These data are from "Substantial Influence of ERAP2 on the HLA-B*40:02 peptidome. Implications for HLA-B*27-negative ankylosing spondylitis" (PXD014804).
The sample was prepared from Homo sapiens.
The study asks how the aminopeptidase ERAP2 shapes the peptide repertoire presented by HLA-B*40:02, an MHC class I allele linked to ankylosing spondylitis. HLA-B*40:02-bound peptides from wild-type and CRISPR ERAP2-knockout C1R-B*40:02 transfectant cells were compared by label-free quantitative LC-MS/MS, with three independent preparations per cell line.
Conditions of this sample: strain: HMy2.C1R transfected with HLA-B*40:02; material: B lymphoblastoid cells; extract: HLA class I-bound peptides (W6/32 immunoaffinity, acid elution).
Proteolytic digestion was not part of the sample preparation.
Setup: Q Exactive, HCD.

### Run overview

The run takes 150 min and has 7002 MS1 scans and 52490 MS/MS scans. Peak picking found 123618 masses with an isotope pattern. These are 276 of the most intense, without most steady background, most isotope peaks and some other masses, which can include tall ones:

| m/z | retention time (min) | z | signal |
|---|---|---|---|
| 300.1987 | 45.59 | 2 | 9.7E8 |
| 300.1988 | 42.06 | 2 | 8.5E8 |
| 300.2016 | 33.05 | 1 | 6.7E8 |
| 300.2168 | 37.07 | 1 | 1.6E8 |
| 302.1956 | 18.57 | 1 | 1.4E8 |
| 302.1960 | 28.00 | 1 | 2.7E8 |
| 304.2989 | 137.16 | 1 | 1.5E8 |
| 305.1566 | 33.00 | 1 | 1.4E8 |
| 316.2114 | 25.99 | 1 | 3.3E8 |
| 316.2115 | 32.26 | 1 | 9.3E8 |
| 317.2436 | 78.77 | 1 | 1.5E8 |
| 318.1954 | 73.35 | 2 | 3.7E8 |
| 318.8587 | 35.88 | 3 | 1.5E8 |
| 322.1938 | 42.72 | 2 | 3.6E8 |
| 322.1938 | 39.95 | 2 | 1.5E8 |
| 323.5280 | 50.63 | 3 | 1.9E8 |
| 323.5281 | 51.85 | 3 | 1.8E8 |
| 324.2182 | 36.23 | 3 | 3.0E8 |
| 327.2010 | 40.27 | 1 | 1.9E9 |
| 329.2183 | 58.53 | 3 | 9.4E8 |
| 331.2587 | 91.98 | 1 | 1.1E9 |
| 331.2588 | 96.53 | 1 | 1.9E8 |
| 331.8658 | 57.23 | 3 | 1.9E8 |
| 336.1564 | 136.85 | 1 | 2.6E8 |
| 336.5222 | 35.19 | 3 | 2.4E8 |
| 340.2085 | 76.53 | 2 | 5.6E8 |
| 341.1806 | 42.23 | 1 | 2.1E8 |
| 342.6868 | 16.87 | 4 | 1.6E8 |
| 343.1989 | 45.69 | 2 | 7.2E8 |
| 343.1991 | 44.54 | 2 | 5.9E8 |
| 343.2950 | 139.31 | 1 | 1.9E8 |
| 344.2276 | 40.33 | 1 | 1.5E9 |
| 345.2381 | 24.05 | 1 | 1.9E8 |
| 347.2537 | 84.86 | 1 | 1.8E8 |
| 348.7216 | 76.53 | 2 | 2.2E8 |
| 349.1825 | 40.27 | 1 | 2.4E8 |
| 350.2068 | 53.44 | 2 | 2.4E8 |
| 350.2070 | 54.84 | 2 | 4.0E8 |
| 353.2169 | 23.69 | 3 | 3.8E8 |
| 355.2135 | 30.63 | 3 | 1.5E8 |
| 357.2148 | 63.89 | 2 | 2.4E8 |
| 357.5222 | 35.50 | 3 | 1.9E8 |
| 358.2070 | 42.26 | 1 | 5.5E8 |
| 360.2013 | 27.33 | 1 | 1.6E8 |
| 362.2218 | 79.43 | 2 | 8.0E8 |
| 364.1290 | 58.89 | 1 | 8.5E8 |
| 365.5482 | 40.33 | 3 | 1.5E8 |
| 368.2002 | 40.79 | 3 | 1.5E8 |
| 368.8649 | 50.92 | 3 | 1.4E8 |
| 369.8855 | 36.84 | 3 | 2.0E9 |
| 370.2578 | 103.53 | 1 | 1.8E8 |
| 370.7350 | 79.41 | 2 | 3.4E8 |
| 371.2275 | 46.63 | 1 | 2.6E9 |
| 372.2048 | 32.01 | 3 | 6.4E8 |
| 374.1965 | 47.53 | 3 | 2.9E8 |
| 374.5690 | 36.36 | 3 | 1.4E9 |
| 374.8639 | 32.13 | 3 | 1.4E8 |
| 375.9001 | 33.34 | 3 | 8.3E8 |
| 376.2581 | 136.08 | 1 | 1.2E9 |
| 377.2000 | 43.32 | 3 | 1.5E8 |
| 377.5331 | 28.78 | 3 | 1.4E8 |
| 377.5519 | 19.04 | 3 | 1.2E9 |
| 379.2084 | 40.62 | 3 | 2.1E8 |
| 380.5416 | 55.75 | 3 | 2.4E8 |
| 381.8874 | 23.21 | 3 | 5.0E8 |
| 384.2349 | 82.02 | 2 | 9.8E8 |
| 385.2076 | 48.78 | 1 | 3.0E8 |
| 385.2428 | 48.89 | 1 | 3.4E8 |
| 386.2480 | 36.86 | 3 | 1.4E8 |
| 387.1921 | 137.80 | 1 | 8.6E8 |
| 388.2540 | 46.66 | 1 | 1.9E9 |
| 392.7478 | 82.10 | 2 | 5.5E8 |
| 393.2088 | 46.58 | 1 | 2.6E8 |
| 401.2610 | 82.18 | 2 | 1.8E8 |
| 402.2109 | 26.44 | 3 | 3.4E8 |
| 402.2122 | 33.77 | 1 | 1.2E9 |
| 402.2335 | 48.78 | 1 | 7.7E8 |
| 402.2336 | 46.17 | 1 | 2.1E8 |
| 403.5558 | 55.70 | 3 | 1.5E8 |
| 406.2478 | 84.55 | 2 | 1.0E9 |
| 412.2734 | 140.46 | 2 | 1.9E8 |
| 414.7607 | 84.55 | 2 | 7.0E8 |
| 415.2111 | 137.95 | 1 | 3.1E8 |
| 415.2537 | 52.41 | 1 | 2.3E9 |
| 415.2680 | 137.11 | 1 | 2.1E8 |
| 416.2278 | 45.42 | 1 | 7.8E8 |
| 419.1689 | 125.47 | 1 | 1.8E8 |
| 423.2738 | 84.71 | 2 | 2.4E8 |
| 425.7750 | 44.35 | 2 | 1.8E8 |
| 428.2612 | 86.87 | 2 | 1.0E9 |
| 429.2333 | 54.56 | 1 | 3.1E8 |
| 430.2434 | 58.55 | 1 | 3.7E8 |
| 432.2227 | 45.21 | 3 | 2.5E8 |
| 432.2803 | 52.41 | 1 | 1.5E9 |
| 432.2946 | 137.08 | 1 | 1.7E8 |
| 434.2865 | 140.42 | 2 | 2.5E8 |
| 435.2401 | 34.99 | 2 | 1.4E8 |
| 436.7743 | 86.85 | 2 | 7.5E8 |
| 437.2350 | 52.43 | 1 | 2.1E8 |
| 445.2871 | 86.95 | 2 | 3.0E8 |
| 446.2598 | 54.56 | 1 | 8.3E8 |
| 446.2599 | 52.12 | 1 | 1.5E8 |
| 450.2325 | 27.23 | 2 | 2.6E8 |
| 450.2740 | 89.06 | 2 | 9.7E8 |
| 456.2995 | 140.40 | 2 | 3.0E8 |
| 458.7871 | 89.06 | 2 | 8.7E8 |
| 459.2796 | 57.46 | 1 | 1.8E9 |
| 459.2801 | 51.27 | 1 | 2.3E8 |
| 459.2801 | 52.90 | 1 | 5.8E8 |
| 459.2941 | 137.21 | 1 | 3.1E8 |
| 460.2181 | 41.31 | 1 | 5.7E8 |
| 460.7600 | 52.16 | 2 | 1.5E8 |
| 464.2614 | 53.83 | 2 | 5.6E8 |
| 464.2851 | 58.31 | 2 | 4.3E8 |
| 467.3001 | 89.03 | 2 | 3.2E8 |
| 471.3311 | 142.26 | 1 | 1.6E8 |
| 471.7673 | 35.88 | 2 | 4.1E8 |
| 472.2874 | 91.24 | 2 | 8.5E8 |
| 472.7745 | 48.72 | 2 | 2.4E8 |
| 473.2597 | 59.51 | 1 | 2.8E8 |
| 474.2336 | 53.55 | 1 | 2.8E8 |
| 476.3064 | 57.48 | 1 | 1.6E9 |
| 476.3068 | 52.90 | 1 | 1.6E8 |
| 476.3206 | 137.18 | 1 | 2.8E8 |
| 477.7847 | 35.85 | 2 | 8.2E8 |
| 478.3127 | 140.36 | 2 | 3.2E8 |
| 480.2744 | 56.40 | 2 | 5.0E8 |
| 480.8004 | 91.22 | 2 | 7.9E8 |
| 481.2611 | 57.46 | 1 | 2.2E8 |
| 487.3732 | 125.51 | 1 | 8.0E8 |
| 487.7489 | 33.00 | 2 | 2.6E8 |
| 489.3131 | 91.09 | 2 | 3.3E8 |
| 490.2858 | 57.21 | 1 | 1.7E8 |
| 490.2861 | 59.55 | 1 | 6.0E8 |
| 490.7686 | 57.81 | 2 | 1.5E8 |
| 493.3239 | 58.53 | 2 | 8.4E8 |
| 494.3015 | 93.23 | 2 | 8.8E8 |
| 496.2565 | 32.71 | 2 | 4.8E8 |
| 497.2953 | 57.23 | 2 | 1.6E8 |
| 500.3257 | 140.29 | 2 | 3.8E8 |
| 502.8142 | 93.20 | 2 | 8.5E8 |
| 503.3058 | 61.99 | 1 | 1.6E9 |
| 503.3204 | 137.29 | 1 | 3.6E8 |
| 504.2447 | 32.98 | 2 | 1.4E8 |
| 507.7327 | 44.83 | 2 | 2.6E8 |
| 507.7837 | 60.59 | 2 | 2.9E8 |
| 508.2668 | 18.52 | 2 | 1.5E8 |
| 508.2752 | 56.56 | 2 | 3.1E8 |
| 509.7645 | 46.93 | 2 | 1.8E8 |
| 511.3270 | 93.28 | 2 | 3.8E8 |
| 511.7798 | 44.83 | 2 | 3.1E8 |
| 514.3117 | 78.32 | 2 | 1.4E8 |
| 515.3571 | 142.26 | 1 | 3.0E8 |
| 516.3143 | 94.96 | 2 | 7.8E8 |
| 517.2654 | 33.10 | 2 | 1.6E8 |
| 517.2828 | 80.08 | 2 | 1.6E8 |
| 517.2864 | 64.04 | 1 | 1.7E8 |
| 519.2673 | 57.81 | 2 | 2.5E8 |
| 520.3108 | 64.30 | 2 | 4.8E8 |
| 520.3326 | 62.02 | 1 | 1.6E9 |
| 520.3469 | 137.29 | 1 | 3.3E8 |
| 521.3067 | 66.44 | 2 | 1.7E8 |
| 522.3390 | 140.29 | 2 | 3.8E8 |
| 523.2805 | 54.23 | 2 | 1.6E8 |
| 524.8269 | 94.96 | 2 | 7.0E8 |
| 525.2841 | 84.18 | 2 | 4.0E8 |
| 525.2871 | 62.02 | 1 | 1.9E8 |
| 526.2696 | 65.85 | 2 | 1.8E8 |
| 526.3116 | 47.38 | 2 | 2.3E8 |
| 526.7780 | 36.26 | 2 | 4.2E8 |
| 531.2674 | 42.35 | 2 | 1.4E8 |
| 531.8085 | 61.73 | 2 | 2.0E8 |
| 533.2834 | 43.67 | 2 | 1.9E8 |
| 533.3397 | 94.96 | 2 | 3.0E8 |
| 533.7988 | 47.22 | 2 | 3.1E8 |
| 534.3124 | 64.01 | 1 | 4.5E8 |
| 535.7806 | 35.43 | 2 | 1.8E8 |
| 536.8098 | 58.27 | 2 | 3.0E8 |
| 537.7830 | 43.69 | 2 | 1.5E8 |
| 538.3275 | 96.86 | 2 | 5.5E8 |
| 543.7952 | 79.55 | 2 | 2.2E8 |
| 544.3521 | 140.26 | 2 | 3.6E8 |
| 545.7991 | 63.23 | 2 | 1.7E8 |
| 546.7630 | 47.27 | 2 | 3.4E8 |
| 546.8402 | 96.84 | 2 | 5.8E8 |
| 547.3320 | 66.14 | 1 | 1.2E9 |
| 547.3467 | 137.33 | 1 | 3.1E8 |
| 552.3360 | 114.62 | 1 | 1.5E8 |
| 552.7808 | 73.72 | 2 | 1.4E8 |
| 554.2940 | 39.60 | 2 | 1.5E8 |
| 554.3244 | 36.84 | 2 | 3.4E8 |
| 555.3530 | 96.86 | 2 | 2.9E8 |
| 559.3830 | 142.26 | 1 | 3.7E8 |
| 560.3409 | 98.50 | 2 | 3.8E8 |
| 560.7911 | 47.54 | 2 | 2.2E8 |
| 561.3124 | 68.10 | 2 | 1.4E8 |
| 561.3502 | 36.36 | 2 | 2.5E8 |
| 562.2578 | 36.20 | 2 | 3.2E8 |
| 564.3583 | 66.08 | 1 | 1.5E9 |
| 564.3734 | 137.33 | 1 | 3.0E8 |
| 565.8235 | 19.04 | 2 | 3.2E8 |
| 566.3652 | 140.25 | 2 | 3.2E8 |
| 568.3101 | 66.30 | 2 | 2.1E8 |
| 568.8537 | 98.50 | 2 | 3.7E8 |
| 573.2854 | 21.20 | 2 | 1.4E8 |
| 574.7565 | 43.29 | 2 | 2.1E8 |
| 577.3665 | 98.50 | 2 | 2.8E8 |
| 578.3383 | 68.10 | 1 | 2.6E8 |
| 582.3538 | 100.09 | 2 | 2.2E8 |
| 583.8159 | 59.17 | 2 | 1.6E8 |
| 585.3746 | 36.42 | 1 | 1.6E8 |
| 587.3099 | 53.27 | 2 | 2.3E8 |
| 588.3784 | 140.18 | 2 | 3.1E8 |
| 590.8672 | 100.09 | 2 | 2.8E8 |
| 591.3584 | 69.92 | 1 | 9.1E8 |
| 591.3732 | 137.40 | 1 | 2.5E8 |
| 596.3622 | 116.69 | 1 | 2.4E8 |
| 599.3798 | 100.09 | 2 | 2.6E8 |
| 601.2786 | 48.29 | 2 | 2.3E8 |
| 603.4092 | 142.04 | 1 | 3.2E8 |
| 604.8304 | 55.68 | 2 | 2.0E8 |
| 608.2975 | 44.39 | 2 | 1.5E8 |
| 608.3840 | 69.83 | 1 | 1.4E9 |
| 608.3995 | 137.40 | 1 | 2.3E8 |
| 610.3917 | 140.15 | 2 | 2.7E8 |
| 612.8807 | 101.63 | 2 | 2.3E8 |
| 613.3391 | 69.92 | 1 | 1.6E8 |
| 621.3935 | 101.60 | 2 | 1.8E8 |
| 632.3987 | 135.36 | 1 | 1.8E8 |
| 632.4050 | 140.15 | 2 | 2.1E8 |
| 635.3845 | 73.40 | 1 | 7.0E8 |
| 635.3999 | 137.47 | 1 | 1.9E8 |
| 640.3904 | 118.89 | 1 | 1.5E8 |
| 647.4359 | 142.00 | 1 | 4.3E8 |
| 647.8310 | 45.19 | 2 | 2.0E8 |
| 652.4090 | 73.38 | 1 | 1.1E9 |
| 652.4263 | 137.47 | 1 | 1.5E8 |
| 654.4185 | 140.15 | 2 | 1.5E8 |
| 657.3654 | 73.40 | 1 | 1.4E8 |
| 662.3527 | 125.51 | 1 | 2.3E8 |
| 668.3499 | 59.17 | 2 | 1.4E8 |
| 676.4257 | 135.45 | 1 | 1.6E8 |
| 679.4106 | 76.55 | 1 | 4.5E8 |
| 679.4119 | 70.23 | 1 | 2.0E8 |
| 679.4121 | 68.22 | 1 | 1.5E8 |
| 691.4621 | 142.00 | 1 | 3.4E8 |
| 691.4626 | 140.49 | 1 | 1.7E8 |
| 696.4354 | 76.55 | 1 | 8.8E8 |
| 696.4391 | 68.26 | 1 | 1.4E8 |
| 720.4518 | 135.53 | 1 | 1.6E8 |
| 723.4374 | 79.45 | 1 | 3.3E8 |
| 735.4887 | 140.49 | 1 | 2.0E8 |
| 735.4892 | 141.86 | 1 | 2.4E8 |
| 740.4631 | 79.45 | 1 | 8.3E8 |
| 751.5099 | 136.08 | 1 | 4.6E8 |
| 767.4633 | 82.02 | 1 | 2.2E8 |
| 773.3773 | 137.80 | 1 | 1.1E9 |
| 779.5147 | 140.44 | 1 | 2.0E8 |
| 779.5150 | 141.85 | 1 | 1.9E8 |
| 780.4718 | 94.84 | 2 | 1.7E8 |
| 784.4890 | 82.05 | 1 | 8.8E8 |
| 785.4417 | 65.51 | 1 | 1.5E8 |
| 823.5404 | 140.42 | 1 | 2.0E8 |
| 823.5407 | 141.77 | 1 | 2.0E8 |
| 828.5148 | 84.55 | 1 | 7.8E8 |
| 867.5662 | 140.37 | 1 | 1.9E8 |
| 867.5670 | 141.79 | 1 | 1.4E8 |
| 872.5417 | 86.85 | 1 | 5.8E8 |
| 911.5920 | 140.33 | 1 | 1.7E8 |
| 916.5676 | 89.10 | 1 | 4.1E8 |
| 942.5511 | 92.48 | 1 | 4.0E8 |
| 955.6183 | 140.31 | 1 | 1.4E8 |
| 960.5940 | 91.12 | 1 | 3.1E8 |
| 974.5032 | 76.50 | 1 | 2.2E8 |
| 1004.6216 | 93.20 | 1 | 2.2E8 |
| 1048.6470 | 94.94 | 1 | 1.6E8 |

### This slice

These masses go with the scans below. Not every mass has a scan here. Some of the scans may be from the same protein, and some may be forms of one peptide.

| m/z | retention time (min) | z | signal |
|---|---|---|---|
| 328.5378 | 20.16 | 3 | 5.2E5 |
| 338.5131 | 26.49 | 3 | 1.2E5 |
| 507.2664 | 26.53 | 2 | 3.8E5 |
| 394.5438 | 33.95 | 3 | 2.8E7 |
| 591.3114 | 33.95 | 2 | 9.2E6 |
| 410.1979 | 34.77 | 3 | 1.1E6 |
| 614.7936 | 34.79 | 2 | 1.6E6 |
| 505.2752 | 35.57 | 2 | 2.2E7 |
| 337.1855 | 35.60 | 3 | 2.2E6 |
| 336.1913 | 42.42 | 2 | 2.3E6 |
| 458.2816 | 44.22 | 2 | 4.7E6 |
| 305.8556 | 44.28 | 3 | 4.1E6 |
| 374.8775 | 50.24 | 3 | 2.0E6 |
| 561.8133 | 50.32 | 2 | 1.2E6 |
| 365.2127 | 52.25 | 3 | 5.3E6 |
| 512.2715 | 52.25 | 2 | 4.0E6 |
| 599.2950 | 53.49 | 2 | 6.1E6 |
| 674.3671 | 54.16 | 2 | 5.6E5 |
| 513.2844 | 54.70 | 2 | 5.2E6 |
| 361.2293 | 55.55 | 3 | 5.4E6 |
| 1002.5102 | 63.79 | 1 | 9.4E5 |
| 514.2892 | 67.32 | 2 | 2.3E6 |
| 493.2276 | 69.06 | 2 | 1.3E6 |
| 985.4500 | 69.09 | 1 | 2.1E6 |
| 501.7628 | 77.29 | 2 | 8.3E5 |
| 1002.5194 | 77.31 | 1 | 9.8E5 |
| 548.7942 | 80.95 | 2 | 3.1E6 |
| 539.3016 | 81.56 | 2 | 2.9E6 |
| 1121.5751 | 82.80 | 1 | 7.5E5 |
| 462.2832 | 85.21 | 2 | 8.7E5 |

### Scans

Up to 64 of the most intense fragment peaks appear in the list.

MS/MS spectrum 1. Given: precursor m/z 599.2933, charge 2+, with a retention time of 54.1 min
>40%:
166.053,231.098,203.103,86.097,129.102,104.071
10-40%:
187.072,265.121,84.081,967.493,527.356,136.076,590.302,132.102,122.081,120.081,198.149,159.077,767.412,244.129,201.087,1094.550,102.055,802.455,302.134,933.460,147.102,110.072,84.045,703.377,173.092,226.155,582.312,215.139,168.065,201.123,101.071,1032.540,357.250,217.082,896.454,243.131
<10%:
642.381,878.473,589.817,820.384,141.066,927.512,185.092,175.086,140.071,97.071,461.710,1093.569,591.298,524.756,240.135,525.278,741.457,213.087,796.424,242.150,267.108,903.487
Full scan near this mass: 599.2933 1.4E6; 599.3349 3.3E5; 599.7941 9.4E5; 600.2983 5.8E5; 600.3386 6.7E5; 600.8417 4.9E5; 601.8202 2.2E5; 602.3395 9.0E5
Assigned peaks: y1 +M(ox) at 166.053, y2 +V at 265.121, y4 +FL at 525.278, y6 +NK at 767.412, y7 +E at 896.454, y8 +A at 967.493, b2 +TE at 231.098, b3 +A at 302.134, b7 at 820.384, b8 +L at 933.460, b9 +V at 1032.540, y2-CH4SO at 201.123, y8-CH4SO at 903.487, b2-H2O at 213.087, a2 at 203.103, E-H2O immonium at 84.045, K-NH3 immonium at 84.081, L/I immonium at 86.097, E immonium at 102.055, F immonium at 120.081
Call: TEAENKFLVM(ox) - firm
Protein: E3 ubiquitin-protein ligase DZIP3 (DZIP3, Q86Y13)

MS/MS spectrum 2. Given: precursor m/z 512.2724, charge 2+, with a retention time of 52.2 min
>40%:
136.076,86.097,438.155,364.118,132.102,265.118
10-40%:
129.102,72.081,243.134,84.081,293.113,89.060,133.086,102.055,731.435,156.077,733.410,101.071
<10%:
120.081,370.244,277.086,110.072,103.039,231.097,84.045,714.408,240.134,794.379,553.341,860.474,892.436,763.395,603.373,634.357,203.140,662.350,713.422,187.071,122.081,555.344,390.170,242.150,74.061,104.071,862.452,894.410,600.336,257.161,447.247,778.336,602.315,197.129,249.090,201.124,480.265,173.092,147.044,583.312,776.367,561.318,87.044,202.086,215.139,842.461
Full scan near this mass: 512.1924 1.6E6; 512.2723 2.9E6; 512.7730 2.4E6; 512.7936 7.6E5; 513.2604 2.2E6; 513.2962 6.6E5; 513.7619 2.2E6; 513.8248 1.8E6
Assigned peaks: y1 +L at 132.102, y5 at 603.373, y6 +Q at 731.435, y7 +E at 860.474, b2 +YE at 293.113, b5 +QKI at 662.350, b6 +T at 763.395, b7 +E at 892.436, y2-H2O at 243.134, y6-H2O at 713.422, y6-NH3 at 714.408, y7-H2O at 842.461, a2 at 265.118, a5 at 634.357, IT-H2O internal at 197.129, IT internal at 215.139, TE internal at 231.097, QK internal at 257.161, QKI internal at 370.244, T immonium at 74.061, E-H2O immonium at 84.045, K-NH3 immonium at 84.081, L/I immonium at 86.097, Q immonium at 101.071, E immonium at 102.055, Y immonium at 136.076
Call: YEQKITEL - firm
Protein: TNFAIP3-interacting protein 1 (TNIP1, Q15025)

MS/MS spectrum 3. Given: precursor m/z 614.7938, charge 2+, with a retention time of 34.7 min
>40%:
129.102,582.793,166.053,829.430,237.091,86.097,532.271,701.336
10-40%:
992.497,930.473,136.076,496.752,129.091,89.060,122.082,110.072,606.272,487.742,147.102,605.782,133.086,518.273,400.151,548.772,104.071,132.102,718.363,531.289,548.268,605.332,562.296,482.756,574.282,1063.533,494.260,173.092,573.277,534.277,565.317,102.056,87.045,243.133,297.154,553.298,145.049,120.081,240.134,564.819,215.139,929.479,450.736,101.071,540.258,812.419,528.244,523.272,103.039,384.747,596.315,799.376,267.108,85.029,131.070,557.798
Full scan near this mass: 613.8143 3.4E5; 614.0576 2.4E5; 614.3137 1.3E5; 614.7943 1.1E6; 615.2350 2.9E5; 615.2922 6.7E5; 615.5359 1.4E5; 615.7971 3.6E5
Assigned peaks: y1 +M(ox) at 166.053, y2 +A at 237.091, y3 +Y at 400.151, y4 +K at 528.244, b4 at 573.277, b5 +Q at 701.336, b6 +K at 829.430, b7 +Y at 992.497, b7²⁺ at 496.752, b8 +A at 1063.533, b8²⁺ at 532.271, y2-CH4SO at 173.092, b7-H2O²⁺ at 487.742, parent-CH4SO²⁺ at 582.793, parent-H2O²⁺ at 605.782, parent-NH3²⁺ at 606.272, Q immonium at 101.071, E immonium at 102.056, Y immonium at 136.076
Call: REWTQKYAM(ox) - firm
Protein: Ubiquitin-conjugating enzyme E2 D1 (UBE2D1, P51668) (or a close relative)

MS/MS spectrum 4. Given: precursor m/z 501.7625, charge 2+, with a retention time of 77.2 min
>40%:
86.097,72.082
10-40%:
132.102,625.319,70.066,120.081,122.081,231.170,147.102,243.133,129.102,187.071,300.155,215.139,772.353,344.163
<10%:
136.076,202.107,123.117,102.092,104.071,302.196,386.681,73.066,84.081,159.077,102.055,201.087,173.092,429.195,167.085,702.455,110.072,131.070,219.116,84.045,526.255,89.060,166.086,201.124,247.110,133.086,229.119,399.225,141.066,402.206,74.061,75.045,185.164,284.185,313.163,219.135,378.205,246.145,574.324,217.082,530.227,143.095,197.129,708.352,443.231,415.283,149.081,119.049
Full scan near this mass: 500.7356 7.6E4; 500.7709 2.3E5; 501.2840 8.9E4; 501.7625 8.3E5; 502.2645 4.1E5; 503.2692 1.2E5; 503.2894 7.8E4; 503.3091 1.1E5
Assigned peaks: y1 +L at 132.102, y2 +V at 231.170, y3 +M(ox) at 378.205, y5 +PV at 574.324, b2 +IE at 243.133, b4 +AD at 429.195, b5 +P at 526.255, b6 +V at 625.319, b7 +M(ox) at 772.353, b7-CH4SO at 708.352, a2 at 215.139, AD-CO internal at 159.077, EA-CO internal at 173.092, AD internal at 187.071, PV internal at 197.129, EA internal at 201.087, VM(ox)-CO internal at 219.116, VM(ox) internal at 247.110, PVM(ox) internal at 344.163, PVM(ox)V internal at 443.231, P immonium at 70.066, V immonium at 72.082, E-H2O immonium at 84.045, L/I immonium at 86.097, E immonium at 102.055
Call: IEADPVM(ox)VL - firm
Protein: Protein SCAI (SCAI, Q8N9R8)

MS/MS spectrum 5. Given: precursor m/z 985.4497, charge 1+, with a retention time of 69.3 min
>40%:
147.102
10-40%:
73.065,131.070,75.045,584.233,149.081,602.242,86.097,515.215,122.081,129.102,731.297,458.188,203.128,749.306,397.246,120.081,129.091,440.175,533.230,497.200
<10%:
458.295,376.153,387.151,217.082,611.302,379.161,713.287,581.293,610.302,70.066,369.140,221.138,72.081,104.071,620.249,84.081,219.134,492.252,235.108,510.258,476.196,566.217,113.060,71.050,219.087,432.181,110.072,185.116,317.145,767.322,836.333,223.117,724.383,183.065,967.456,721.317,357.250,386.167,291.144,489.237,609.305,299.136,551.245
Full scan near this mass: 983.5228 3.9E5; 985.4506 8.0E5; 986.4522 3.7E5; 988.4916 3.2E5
Assigned peaks: y2 +SL at 219.134, y5 +GSF at 510.258, y6 +A at 581.293, b2 +SE at 217.082, b5 +STA at 476.196, b7 +GS at 620.249, b8 +F at 767.322, b5-H2O at 458.188, b6-H2O at 515.215, b7-H2O at 602.242, b8-H2O at 749.306, STAG internal at 317.145, GSFS internal at 379.161, L/I immonium at 86.097, F immonium at 120.081
Call: SESTAGSFSL - firm
Protein: Tyrosine-protein kinase Lck (LCK, P06239)

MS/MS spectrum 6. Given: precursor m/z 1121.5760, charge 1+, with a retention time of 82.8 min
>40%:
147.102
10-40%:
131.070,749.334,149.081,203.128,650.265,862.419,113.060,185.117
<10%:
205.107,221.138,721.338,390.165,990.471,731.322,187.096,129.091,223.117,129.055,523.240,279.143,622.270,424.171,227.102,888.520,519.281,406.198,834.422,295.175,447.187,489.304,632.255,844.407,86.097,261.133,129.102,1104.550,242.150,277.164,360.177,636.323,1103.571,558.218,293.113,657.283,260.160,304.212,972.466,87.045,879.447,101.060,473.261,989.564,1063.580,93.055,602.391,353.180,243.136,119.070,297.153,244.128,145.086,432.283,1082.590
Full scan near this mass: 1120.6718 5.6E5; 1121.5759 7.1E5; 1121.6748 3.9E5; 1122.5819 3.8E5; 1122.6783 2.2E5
Assigned peaks: y2 +QL at 260.160, y7 at 879.447, b2 +IE at 243.136, b5 +EDY at 650.265, b6 +V at 749.334, b7 +I at 862.419, b8 +Q at 990.471, y2-H2O at 242.150, b5-H2O at 632.255, b6-H2O at 731.322, b7-H2O at 844.407, b8-H2O at 972.466, a5 at 622.270, a6 at 721.338, a7 at 834.422, parent-H2O at 1103.571, parent-NH3 at 1104.550, L/I immonium at 86.097
Call: IEEDYVIQL - firm
Protein: Adhesion G-protein coupled receptor V1 (ADGRV1, Q8WXG9)

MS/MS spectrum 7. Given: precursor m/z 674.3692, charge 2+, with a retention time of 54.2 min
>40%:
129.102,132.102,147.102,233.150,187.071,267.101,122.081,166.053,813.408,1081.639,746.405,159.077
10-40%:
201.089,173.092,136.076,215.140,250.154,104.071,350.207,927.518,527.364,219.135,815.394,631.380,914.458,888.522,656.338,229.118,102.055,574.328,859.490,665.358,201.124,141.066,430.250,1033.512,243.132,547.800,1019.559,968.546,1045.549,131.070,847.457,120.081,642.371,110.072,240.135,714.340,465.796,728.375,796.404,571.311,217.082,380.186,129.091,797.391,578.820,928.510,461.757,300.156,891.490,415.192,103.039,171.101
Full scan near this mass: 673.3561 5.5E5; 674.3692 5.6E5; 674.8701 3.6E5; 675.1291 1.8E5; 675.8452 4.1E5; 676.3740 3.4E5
Assigned peaks: y1 +M(ox) at 166.053, y2 +T at 267.101, y3 +L at 380.186, y7 at 891.490, y8 +Q at 1019.559, y9²⁺ +K at 574.328, b2 +AE at 201.089, b8 at 968.546, b9 +L at 1081.639, a2 at 173.092, parent-CH4SO²⁺ at 642.371, parent-H2O²⁺ at 665.358, E immonium at 102.055
Call: AEKQLREILTM(ox) - firm
Protein: Kinetochore protein Spc24 (SPC24, Q8NBT2)

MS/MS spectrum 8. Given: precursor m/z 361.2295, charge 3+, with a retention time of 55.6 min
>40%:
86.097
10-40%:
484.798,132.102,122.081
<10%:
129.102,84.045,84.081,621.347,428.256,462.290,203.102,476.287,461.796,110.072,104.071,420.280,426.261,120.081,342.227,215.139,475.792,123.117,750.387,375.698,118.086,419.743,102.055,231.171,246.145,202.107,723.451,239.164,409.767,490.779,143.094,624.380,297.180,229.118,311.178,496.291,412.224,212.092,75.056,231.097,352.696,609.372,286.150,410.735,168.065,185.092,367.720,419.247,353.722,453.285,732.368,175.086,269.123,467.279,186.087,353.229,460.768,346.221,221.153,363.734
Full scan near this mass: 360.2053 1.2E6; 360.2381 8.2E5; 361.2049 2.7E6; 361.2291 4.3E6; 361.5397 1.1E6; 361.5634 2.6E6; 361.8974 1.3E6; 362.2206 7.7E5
Assigned peaks: y1 +L at 132.102, y2 +N at 246.145, y6²⁺ at 342.227, y7²⁺ +R at 420.280, y8²⁺ +E at 484.798, b4 at 496.291, b5 +I at 609.372, b8²⁺ +KVN at 475.792, y2-NH3 at 229.118, y8-NH3²⁺ at 476.287, b7-H2O²⁺ at 409.767, b8-NH3²⁺ at 467.279, a2 at 215.139, ER internal at 286.150, E-H2O immonium at 84.045, K-NH3 immonium at 84.081, L/I immonium at 86.097, E immonium at 102.055
Call: LERPIKVNL - firm
Protein: Large neutral amino acids transporter small subunit 1 (SLC7A5, Q01650)

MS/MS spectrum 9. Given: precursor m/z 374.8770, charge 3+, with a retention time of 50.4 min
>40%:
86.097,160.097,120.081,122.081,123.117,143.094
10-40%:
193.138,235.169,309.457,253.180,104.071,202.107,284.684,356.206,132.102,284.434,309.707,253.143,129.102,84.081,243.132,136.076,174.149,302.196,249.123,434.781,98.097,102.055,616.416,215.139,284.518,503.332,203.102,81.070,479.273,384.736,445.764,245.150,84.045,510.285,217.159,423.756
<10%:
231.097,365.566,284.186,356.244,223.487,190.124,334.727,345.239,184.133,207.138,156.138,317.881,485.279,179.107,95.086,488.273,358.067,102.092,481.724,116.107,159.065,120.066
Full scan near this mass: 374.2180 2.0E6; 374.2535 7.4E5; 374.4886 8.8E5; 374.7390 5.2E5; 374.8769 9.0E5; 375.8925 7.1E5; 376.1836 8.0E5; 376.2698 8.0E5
Assigned peaks: y1 +L at 132.102, y4 +SRK at 503.332, y5 +I at 616.416, y7²⁺ +TE at 423.756, y8²⁺ +E at 488.273, y8-H2O²⁺ at 479.273, a2 at 249.123, E-H2O immonium at 84.045, K-NH3 immonium at 84.081, L/I immonium at 86.097, E immonium at 102.055, F immonium at 120.081
Call: FETEISRKL - firm
Protein: Heat shock 70 kDa protein 13 (HSPA13, P48723)

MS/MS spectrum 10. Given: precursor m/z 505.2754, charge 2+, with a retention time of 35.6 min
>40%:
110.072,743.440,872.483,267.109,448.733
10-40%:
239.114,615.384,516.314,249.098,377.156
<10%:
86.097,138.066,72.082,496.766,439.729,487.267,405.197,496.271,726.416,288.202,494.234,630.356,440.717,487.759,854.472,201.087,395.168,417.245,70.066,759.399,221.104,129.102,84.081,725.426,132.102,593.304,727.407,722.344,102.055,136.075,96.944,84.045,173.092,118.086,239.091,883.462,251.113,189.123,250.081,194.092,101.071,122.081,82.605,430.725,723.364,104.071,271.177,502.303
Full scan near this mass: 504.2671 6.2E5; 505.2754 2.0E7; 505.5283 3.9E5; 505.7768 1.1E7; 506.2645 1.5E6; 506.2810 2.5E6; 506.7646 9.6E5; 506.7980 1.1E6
Assigned peaks: y1 +L at 132.102, y2 +R at 288.202, y3 +E at 417.245, y4 +V at 516.314, y5 +V at 615.384, y6 +Q at 743.440, y7 +E at 872.483, b2 +HE at 267.109, b3 +Q at 395.168, b4 +V at 494.234, b5 +V at 593.304, b6 +E at 722.344, b7²⁺ +R at 439.729, y2-NH3 at 271.177, y6-H2O at 725.426, y6-NH3 at 726.416, y7-H2O at 854.472, b2-H2O at 249.098, b3-H2O at 377.156, b7-H2O²⁺ at 430.725, a2 at 239.114, parent-H2O²⁺ at 496.271, parent-NH3²⁺ at 496.766, V immonium at 72.082, E-H2O immonium at 84.045, L/I immonium at 86.097, Q immonium at 101.071, E immonium at 102.055, H immonium at 110.072
Call: HEQVVERL - firm
Protein: Kinetochore protein Spc24 (SPC24, Q8NBT2)

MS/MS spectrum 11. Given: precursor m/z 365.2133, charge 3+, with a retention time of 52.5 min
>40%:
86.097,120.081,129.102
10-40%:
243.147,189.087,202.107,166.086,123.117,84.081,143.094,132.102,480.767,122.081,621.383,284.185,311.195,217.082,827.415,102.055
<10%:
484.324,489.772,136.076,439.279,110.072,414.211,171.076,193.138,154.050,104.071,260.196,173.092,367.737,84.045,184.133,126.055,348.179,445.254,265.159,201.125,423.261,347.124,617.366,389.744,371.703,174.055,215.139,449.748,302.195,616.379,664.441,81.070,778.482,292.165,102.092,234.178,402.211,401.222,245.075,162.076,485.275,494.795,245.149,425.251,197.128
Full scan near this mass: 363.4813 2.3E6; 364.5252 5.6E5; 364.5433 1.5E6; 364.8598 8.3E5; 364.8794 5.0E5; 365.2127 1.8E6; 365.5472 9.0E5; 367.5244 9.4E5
Assigned peaks: y1 +L at 132.102, y2 +K at 260.196, y3 +Y at 423.261, y5 +KL at 664.441, y6 +N at 778.482, y6²⁺ at 389.744, y7²⁺ +V at 439.279, b2 +SE at 217.082, y8-H2O²⁺ at 494.795, a2 at 189.087, E-H2O immonium at 84.045, K-NH3 immonium at 84.081, L/I immonium at 86.097, E immonium at 102.055, Y immonium at 136.076
Call: SEVNKLYKL - firm
Protein: DNA polymerase alpha catalytic subunit (POLA1, P09884)

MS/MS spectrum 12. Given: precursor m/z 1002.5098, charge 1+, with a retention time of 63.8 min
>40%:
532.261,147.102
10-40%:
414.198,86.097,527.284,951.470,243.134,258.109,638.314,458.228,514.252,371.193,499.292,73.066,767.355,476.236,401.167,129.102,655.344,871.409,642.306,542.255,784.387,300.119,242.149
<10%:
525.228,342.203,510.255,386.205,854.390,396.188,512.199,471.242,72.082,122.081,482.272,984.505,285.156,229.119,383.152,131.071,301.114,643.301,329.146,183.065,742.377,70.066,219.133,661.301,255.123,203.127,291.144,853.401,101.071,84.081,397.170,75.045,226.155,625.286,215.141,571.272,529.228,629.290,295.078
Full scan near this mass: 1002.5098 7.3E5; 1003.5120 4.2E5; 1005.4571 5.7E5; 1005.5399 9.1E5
Assigned peaks: y2 +SL at 219.133, y4 +QE at 476.236, b2 +LE at 243.134, b4 +GN at 414.198, b5 +I at 527.284, b6 +Q at 655.344, b7 +E at 784.387, b8 +S at 871.409, y4-H2O at 458.228, y7-H2O at 742.377, b4-H2O at 396.188, b4-NH3 at 397.170, b5-NH3 at 510.255, b6-NH3 at 638.314, b7-NH3 at 767.355, b8-H2O at 853.401, b8-NH3 at 854.390, a2 at 215.141, a4 at 386.205, parent-H2O at 984.505, GNI internal at 285.156, EGN internal at 301.114, IQE internal at 371.193, L/I immonium at 86.097, Q immonium at 101.071
Call: LEGNIQESL - firm
Protein: BBSome complex member BBS4 (BBS4, Q96RK4)

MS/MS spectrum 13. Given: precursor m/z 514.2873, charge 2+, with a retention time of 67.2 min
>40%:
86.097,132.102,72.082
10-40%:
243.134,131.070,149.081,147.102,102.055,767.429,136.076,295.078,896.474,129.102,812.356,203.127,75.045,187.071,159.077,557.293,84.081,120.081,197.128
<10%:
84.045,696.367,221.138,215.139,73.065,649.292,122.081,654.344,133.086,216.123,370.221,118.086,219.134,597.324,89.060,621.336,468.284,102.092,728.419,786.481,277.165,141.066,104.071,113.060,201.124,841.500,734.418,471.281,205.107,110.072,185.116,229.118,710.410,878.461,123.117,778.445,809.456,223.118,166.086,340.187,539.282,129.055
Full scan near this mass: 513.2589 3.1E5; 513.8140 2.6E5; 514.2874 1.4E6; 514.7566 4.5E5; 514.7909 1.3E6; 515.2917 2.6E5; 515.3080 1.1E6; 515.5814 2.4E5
Assigned peaks: y1 +I at 132.102, y4 +PLE at 471.281, y6 +KE at 728.419, y7 +I at 841.500, b2 +GE at 187.071, b5 +IKE at 557.293, b6 +P at 654.344, b7 +L at 767.429, b8 +E at 896.474, y2-H2O at 243.134, y6-H2O at 710.410, b5-H2O at 539.282, b8-H2O at 878.461, a2 at 159.077, EPL internal at 340.187, IKEP internal at 468.284, E-H2O immonium at 84.045, K-NH3 immonium at 84.081, L/I immonium at 86.097, E immonium at 102.055
Call: GEIKEPLEI - firm
Protein: Intermembrane lipid transfer protein VPS13C (VPS13C, Q709C8)

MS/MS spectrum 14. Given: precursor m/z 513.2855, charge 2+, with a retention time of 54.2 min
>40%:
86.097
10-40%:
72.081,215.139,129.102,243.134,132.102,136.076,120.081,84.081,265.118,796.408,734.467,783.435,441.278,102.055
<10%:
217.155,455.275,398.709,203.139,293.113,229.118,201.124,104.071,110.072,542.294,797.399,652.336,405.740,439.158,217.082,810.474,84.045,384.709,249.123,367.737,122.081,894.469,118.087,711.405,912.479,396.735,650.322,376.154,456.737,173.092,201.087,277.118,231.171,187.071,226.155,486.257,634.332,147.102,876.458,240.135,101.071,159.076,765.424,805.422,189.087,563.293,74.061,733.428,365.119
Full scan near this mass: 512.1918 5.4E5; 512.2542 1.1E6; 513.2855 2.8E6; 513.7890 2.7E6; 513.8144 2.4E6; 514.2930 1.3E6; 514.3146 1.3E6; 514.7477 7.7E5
Assigned peaks: y1 +L at 132.102, y2 +A at 203.139, y5 +HTT at 542.294, y7 +IQ at 783.435, y8 +E at 912.479, b2 +LE at 243.134, b8 at 894.469, y6-H2O at 652.336, y7-H2O at 765.424, b7-H2O at 805.422, b8-H2O at 876.458, a2 at 215.139, T immonium at 74.061, E-H2O immonium at 84.045, L/I immonium at 86.097, Q immonium at 101.071, E immonium at 102.055, H immonium at 110.072
Call: LEIQHTTAL - firm
Protein: E3 ubiquitin-protein ligase TRIM65 (TRIM65, Q6PJ69)

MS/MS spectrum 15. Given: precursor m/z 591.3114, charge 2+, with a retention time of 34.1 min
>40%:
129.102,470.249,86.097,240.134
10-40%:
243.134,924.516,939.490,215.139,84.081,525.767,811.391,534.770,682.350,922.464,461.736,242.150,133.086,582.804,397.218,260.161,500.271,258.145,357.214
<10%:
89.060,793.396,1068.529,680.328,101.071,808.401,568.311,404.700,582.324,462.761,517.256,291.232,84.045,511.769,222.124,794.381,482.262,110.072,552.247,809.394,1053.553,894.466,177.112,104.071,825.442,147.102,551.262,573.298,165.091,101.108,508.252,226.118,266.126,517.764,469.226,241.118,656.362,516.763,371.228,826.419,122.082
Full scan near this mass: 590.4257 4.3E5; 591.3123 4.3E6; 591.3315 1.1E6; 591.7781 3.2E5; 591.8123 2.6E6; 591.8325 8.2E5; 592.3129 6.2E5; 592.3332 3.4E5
Assigned peaks: y2 +QL at 260.161, y3 +H at 397.218, y6 +GVE at 682.350, y7 +E at 811.391, y8 +K at 939.490, y8²⁺ at 470.249, y9 +E at 1068.529, y9²⁺ at 534.770, b2 +IE at 243.134, b3 +K at 371.228, b4 +E at 500.271, b6 +GV at 656.362, b8 +EH at 922.464, b8²⁺ at 461.736, b9²⁺ +Q at 525.767, y2-H2O at 242.150, y4-H2O at 508.252, b4-H2O at 482.262, b9-H2O²⁺ at 516.763, b9-NH3²⁺ at 517.256, a2 at 215.139, a8 at 894.466, parent-NH3²⁺ at 582.804, EK-H2O internal at 240.134, EK internal at 258.145, HQ internal at 266.126, E-H2O immonium at 84.045, K-NH3 immonium at 84.081, L/I immonium at 86.097, Q immonium at 101.071, K immonium at 101.108, H immonium at 110.072
Call: IEKEGVEHQL - firm
Protein: Aurora kinase B (AURKB, Q96GD4)

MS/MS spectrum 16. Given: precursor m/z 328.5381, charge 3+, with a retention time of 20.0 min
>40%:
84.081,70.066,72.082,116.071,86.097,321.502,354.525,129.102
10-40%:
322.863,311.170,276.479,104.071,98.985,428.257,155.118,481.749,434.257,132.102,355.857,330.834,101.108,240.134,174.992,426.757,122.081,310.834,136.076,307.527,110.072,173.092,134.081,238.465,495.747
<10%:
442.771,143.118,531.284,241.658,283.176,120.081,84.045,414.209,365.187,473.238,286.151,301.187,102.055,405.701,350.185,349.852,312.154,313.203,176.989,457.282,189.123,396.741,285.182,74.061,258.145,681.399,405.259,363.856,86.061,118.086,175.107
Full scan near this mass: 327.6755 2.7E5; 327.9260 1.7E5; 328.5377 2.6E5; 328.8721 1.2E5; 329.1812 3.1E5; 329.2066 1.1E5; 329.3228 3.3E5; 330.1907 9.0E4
Assigned peaks: y1 +V at 118.086, y2 +G at 175.107, y5 +PGK at 457.282, y8²⁺ +ERI at 428.257, b2 +KE at 258.145, b6 at 681.399, b7²⁺ +K at 405.259, b2-H2O at 240.134, b7-NH3²⁺ at 396.741, a1 at 101.108, parent-NH3³⁺ at 322.863, PGK internal at 283.176, P immonium at 70.066, V immonium at 72.082, E-H2O immonium at 84.045, K-NH3 immonium at 84.081, L/I immonium at 86.097, E immonium at 102.055
Call: KERIPGKGV - firm
Protein: Histone-lysine N-methyltransferase SETDB1 (SETDB1, Q15047)

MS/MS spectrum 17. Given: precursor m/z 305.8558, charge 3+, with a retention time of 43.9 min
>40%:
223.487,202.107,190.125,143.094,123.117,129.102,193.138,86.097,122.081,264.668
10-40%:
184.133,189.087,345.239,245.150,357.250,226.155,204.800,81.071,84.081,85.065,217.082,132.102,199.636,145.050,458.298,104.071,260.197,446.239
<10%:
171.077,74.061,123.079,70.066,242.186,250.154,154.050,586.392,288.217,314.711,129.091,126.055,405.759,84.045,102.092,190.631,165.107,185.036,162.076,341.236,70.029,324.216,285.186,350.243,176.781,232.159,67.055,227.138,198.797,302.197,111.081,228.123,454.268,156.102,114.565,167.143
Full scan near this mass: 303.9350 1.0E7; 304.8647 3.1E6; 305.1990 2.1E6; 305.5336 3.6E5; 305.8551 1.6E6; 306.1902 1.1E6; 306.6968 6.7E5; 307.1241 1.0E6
Assigned peaks: y1 +L at 132.102, y2 +K at 260.197, y3 +P at 357.250, y4 +T at 458.298, y5 +K at 586.392, y6²⁺ +L at 350.243, b2 +SE at 217.082, y2-H2O at 242.186, y5-NH3²⁺ at 285.186, y6-H2O²⁺ at 341.236, y7-H2O²⁺ at 405.759, a2 at 189.087, P immonium at 70.066, T immonium at 74.061, E-H2O immonium at 84.045, K-NH3 immonium at 84.081, L/I immonium at 86.097
Call: SELKTPKL - good
Protein: Intermembrane lipid transfer protein VPS13C (VPS13C, Q709C8)

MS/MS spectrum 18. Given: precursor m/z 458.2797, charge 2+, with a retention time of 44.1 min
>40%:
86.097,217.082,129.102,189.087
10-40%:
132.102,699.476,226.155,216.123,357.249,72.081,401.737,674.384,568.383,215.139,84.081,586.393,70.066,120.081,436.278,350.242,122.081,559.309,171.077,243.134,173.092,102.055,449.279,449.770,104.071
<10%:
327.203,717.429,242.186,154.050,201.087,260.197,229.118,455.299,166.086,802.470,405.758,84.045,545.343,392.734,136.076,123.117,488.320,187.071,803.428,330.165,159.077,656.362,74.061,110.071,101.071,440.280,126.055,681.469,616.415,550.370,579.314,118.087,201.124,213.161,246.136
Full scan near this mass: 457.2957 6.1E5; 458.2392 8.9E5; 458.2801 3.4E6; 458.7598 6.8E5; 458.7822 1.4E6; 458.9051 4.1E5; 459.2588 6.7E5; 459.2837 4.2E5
The same neutral mass as scan 17, at another charge and at about the same time. Shared peaks include that scan's b2, y1, y2, y3, y5 and y6²⁺.
Assigned peaks: y1 +L at 132.102, y2 +K at 260.197, y3 +P at 357.249, y5 +KT at 586.393, y6 +L at 699.476, y6²⁺ at 350.242, b2 +SE at 217.082, b3 +L at 330.165, b5 +KT at 559.309, b6 +P at 656.362, b7²⁺ +K at 392.734, y2-H2O at 242.186, y5-H2O at 568.383, y6-H2O at 681.469, y7-H2O²⁺ at 405.758, a2 at 189.087, parent-H2O²⁺ at 449.279, parent-NH3²⁺ at 449.770, EL-CO internal at 215.139, PK internal at 226.155, EL internal at 243.134, KTP internal at 327.203, KTPK internal at 455.299, P immonium at 70.066, T immonium at 74.061, E-H2O immonium at 84.045, K-NH3 immonium at 84.081, L/I immonium at 86.097, E immonium at 102.055
Call: SELKTPKL - firm
Protein: Intermembrane lipid transfer protein VPS13C (VPS13C, Q709C8)

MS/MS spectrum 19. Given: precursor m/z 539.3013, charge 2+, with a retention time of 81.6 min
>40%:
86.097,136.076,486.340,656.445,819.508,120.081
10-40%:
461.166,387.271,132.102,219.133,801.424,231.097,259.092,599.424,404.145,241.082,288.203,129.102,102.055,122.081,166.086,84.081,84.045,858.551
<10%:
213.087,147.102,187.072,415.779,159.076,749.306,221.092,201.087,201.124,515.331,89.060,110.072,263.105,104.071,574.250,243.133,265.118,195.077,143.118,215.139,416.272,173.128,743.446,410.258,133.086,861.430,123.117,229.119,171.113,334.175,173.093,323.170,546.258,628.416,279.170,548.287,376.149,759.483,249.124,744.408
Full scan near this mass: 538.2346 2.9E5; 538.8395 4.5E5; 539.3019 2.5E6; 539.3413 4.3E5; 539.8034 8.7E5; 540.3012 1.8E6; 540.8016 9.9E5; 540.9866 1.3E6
Assigned peaks: y1 +L at 132.102, y2 +R at 288.203, y3 +V at 387.271, y4 +V at 486.340, y5 +L at 599.424, y6 +G at 656.445, y7 +Y at 819.508, y7²⁺ at 410.258, b2 +EE at 259.092, b2-H2O at 241.082, b3-H2O at 404.145, b4-H2O at 461.166, b5-H2O at 574.250, a1 at 102.055, a2 at 231.097, GL-CO internal at 143.118, GL internal at 171.113, YG internal at 221.092, YGL internal at 334.175, E-H2O immonium at 84.045, L/I immonium at 86.097, Y immonium at 136.076
Call: EEYGLVVRL - firm
Protein: Spatacsin (SPG11, Q96JI7)

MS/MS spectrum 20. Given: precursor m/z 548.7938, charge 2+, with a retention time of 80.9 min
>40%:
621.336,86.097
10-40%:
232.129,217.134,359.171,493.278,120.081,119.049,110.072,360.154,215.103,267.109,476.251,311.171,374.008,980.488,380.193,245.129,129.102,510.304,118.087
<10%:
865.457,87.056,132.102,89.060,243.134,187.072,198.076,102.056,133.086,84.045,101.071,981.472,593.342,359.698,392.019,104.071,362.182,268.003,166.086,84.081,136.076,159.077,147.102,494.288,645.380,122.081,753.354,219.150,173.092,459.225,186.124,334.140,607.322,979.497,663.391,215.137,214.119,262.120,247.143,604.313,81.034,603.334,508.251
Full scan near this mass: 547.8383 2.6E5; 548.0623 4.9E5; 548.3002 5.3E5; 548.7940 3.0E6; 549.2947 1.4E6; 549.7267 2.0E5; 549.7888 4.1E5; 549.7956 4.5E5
Assigned peaks: y1 +V at 118.087, y2 +N at 232.129, y4 +PF at 476.251, y5 +Q at 604.313, b2 +HE at 267.109, b3 +L at 380.193, b4 +L at 493.278, b4²⁺ at 247.143, b5 +Q at 621.336, b5²⁺ at 311.171, b6²⁺ +P at 359.698, b7 +F at 865.457, b8 +N at 979.497, y2-H2O at 214.119, y2-NH3 at 215.103, y4-NH3 at 459.225, b3-H2O at 362.182, a5 at 593.342, EL-CO internal at 215.137, PF-CO internal at 217.134, EL internal at 243.134, PF internal at 245.129, FN internal at 262.120, PFN internal at 359.171, E-H2O immonium at 84.045, L/I immonium at 86.097, N immonium at 87.056, Q immonium at 101.071, E immonium at 102.056, H immonium at 110.072, F immonium at 120.081
Call: HELLQPFNV - firm
Protein: Proliferation-associated protein 2G4 (PA2G4, Q9UQ80)

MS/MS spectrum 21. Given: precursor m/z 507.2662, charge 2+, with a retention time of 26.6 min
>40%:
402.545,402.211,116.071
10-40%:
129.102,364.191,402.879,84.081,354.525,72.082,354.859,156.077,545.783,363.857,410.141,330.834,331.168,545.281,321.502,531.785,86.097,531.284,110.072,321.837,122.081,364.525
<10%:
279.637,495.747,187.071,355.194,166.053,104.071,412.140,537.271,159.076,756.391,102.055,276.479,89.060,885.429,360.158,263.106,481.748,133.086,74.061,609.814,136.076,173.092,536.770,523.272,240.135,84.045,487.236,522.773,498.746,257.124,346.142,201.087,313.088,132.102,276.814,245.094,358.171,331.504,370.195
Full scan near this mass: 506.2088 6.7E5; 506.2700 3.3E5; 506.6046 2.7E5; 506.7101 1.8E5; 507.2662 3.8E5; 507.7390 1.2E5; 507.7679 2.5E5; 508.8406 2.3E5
Assigned peaks: y1 +H at 156.077, y2 +T at 257.124, y3 +T at 358.171, y7 at 756.391, y8 +E at 885.429, b2-H2O at 240.135, parent-NH3²⁺ at 498.746, V immonium at 72.082, T immonium at 74.061, E-H2O immonium at 84.045, K-NH3 immonium at 84.081, L/I immonium at 86.097, E immonium at 102.055, H immonium at 110.072
Call: KEADLVTTH - good
Protein: Disintegrin and metalloproteinase domain-containing protein 17 (ADAM17, P78536)

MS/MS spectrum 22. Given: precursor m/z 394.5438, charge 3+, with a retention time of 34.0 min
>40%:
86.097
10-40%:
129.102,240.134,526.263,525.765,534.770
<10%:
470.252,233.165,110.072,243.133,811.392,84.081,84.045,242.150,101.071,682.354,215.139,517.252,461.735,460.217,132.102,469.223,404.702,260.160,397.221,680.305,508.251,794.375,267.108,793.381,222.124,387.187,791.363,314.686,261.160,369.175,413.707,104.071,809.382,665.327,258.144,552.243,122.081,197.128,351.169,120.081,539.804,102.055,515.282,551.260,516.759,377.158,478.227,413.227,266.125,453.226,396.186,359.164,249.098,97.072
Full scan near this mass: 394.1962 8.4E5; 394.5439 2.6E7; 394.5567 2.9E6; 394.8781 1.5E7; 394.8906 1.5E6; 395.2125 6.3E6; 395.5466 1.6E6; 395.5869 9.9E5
The same neutral mass as scan 15, in a different charge state and at about the same time. Recurring here: that scan's b8²⁺, b9²⁺, y2, y3, y6, y7, y8²⁺ and y9²⁺.
Assigned peaks: y1 +L at 132.102, y2 +Q at 260.160, y3 +H at 397.221, y4 +E at 526.263, y6 +GV at 682.354, y7 +E at 811.392, y8²⁺ +K at 470.252, y9²⁺ +E at 534.770, b2 +IE at 243.133, b8²⁺ at 461.735, b9²⁺ +Q at 525.765, y2-H2O at 242.150, y4-H2O at 508.251, y6-NH3 at 665.327, y7-H2O at 793.381, y7-NH3 at 794.375, b8-NH3²⁺ at 453.226, b9-H2O²⁺ at 516.759, b9-NH3²⁺ at 517.252, a2 at 215.139, EK-H2O internal at 240.134, EH-H2O internal at 249.098, EK internal at 258.144, HQ internal at 266.125, EH internal at 267.108, EKE-H2O internal at 369.175, EKE internal at 387.187, E-H2O immonium at 84.045, K-NH3 immonium at 84.081, L/I immonium at 86.097, Q immonium at 101.071, E immonium at 102.055, H immonium at 110.072
Call: IEKEGVEHQL - firm
Protein: Aurora kinase B (AURKB, Q96GD4)

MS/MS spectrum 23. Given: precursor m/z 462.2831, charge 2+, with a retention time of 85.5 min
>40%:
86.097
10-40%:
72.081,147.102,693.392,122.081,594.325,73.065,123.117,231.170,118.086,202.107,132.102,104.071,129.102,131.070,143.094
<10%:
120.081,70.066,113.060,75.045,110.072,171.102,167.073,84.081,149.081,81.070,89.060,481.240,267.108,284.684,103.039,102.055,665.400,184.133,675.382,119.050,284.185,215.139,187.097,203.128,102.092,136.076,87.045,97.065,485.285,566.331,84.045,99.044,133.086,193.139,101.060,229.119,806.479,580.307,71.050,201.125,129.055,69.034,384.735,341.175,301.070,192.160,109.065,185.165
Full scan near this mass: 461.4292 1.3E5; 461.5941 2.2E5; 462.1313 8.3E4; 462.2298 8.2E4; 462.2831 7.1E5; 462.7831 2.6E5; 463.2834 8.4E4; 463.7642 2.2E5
Assigned peaks: y1 +V at 118.086, y2 +L at 231.170, b2 +HE at 267.108, b4 +TL at 481.240, b5 +L at 594.325, b6 +V at 693.392, b7 +L at 806.479, b6-H2O at 675.382, a5 at 566.331, a6 at 665.400, TL internal at 215.139, V immonium at 72.081, E-H2O immonium at 84.045, L/I immonium at 86.097, E immonium at 102.055, H immonium at 110.072
Call: HETLLVLV - firm
Protein: Adenylate cyclase type 3 (ADCY3, O60266)

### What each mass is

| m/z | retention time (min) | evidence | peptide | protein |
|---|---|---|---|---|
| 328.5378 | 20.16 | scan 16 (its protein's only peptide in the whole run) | KERIPGKGV | SETDB1 (rests on one peptide) |
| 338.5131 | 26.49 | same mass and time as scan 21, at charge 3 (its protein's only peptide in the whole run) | KEADLVTTH | ADAM17 (rests on one peptide) |
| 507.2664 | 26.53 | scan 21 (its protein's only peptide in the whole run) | KEADLVTTH | ADAM17 (rests on one peptide) |
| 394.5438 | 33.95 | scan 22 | IEKEGVEHQL | AURKB |
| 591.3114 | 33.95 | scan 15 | IEKEGVEHQL | AURKB |
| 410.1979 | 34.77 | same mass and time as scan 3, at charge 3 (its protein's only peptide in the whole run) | REWTQKYAM(ox) | UBE2D1 (or a close relative) (rests on one peptide) |
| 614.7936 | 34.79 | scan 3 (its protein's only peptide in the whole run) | REWTQKYAM(ox) | UBE2D1 (or a close relative) (rests on one peptide) |
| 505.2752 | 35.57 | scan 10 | HEQVVERL | SPC24 |
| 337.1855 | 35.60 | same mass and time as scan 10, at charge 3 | HEQVVERL | SPC24 |
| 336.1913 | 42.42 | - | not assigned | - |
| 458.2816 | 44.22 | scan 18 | SELKTPKL | VPS13C |
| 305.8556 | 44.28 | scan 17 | SELKTPKL | VPS13C |
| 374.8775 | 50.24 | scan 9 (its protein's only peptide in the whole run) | FETEISRKL | HSPA13 (rests on one peptide) |
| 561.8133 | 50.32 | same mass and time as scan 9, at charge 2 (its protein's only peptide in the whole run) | FETEISRKL | HSPA13 (rests on one peptide) |
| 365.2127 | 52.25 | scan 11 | SEVNKLYKL | POLA1 |
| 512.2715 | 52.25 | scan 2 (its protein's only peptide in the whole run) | YEQKITEL | TNIP1 (rests on one peptide) |
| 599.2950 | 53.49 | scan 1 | TEAENKFLVM(ox) | DZIP3 |
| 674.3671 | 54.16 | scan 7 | AEKQLREILTM(ox) | SPC24 |
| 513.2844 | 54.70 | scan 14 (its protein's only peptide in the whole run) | LEIQHTTAL | TRIM65 (rests on one peptide) |
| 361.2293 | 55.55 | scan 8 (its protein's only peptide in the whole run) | LERPIKVNL | SLC7A5 (rests on one peptide) |
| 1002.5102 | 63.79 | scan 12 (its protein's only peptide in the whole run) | LEGNIQESL | BBS4 (rests on one peptide) |
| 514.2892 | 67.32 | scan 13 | GEIKEPLEI | VPS13C |
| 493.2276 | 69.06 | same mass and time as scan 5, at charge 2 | SESTAGSFSL | LCK |
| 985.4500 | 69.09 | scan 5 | SESTAGSFSL | LCK |
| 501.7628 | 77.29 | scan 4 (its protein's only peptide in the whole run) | IEADPVM(ox)VL | SCAI (rests on one peptide) |
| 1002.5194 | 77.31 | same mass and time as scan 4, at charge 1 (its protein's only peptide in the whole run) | IEADPVM(ox)VL | SCAI (rests on one peptide) |
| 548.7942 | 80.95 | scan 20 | HELLQPFNV | PA2G4 |
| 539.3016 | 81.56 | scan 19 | EEYGLVVRL | SPG11 |
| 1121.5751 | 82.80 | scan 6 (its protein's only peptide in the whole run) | IEEDYVIQL | ADGRV1 (rests on one peptide) |
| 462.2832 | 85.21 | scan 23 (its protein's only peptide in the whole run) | HETLLVLV | ADCY3 (rests on one peptide) |

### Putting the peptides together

- Scans 7 and 10: 2 peptides of Kinetochore protein Spc24 (SPC24, Q8NBT2). These scans cover residues 34-41 and 48-58 of its 197 residues.
- Scans 13, 17 and 18: 2 peptides of Intermembrane lipid transfer protein VPS13C (VPS13C, Q709C8). These scans cover residues 313-320 and 1389-1397 of its 3753 residues.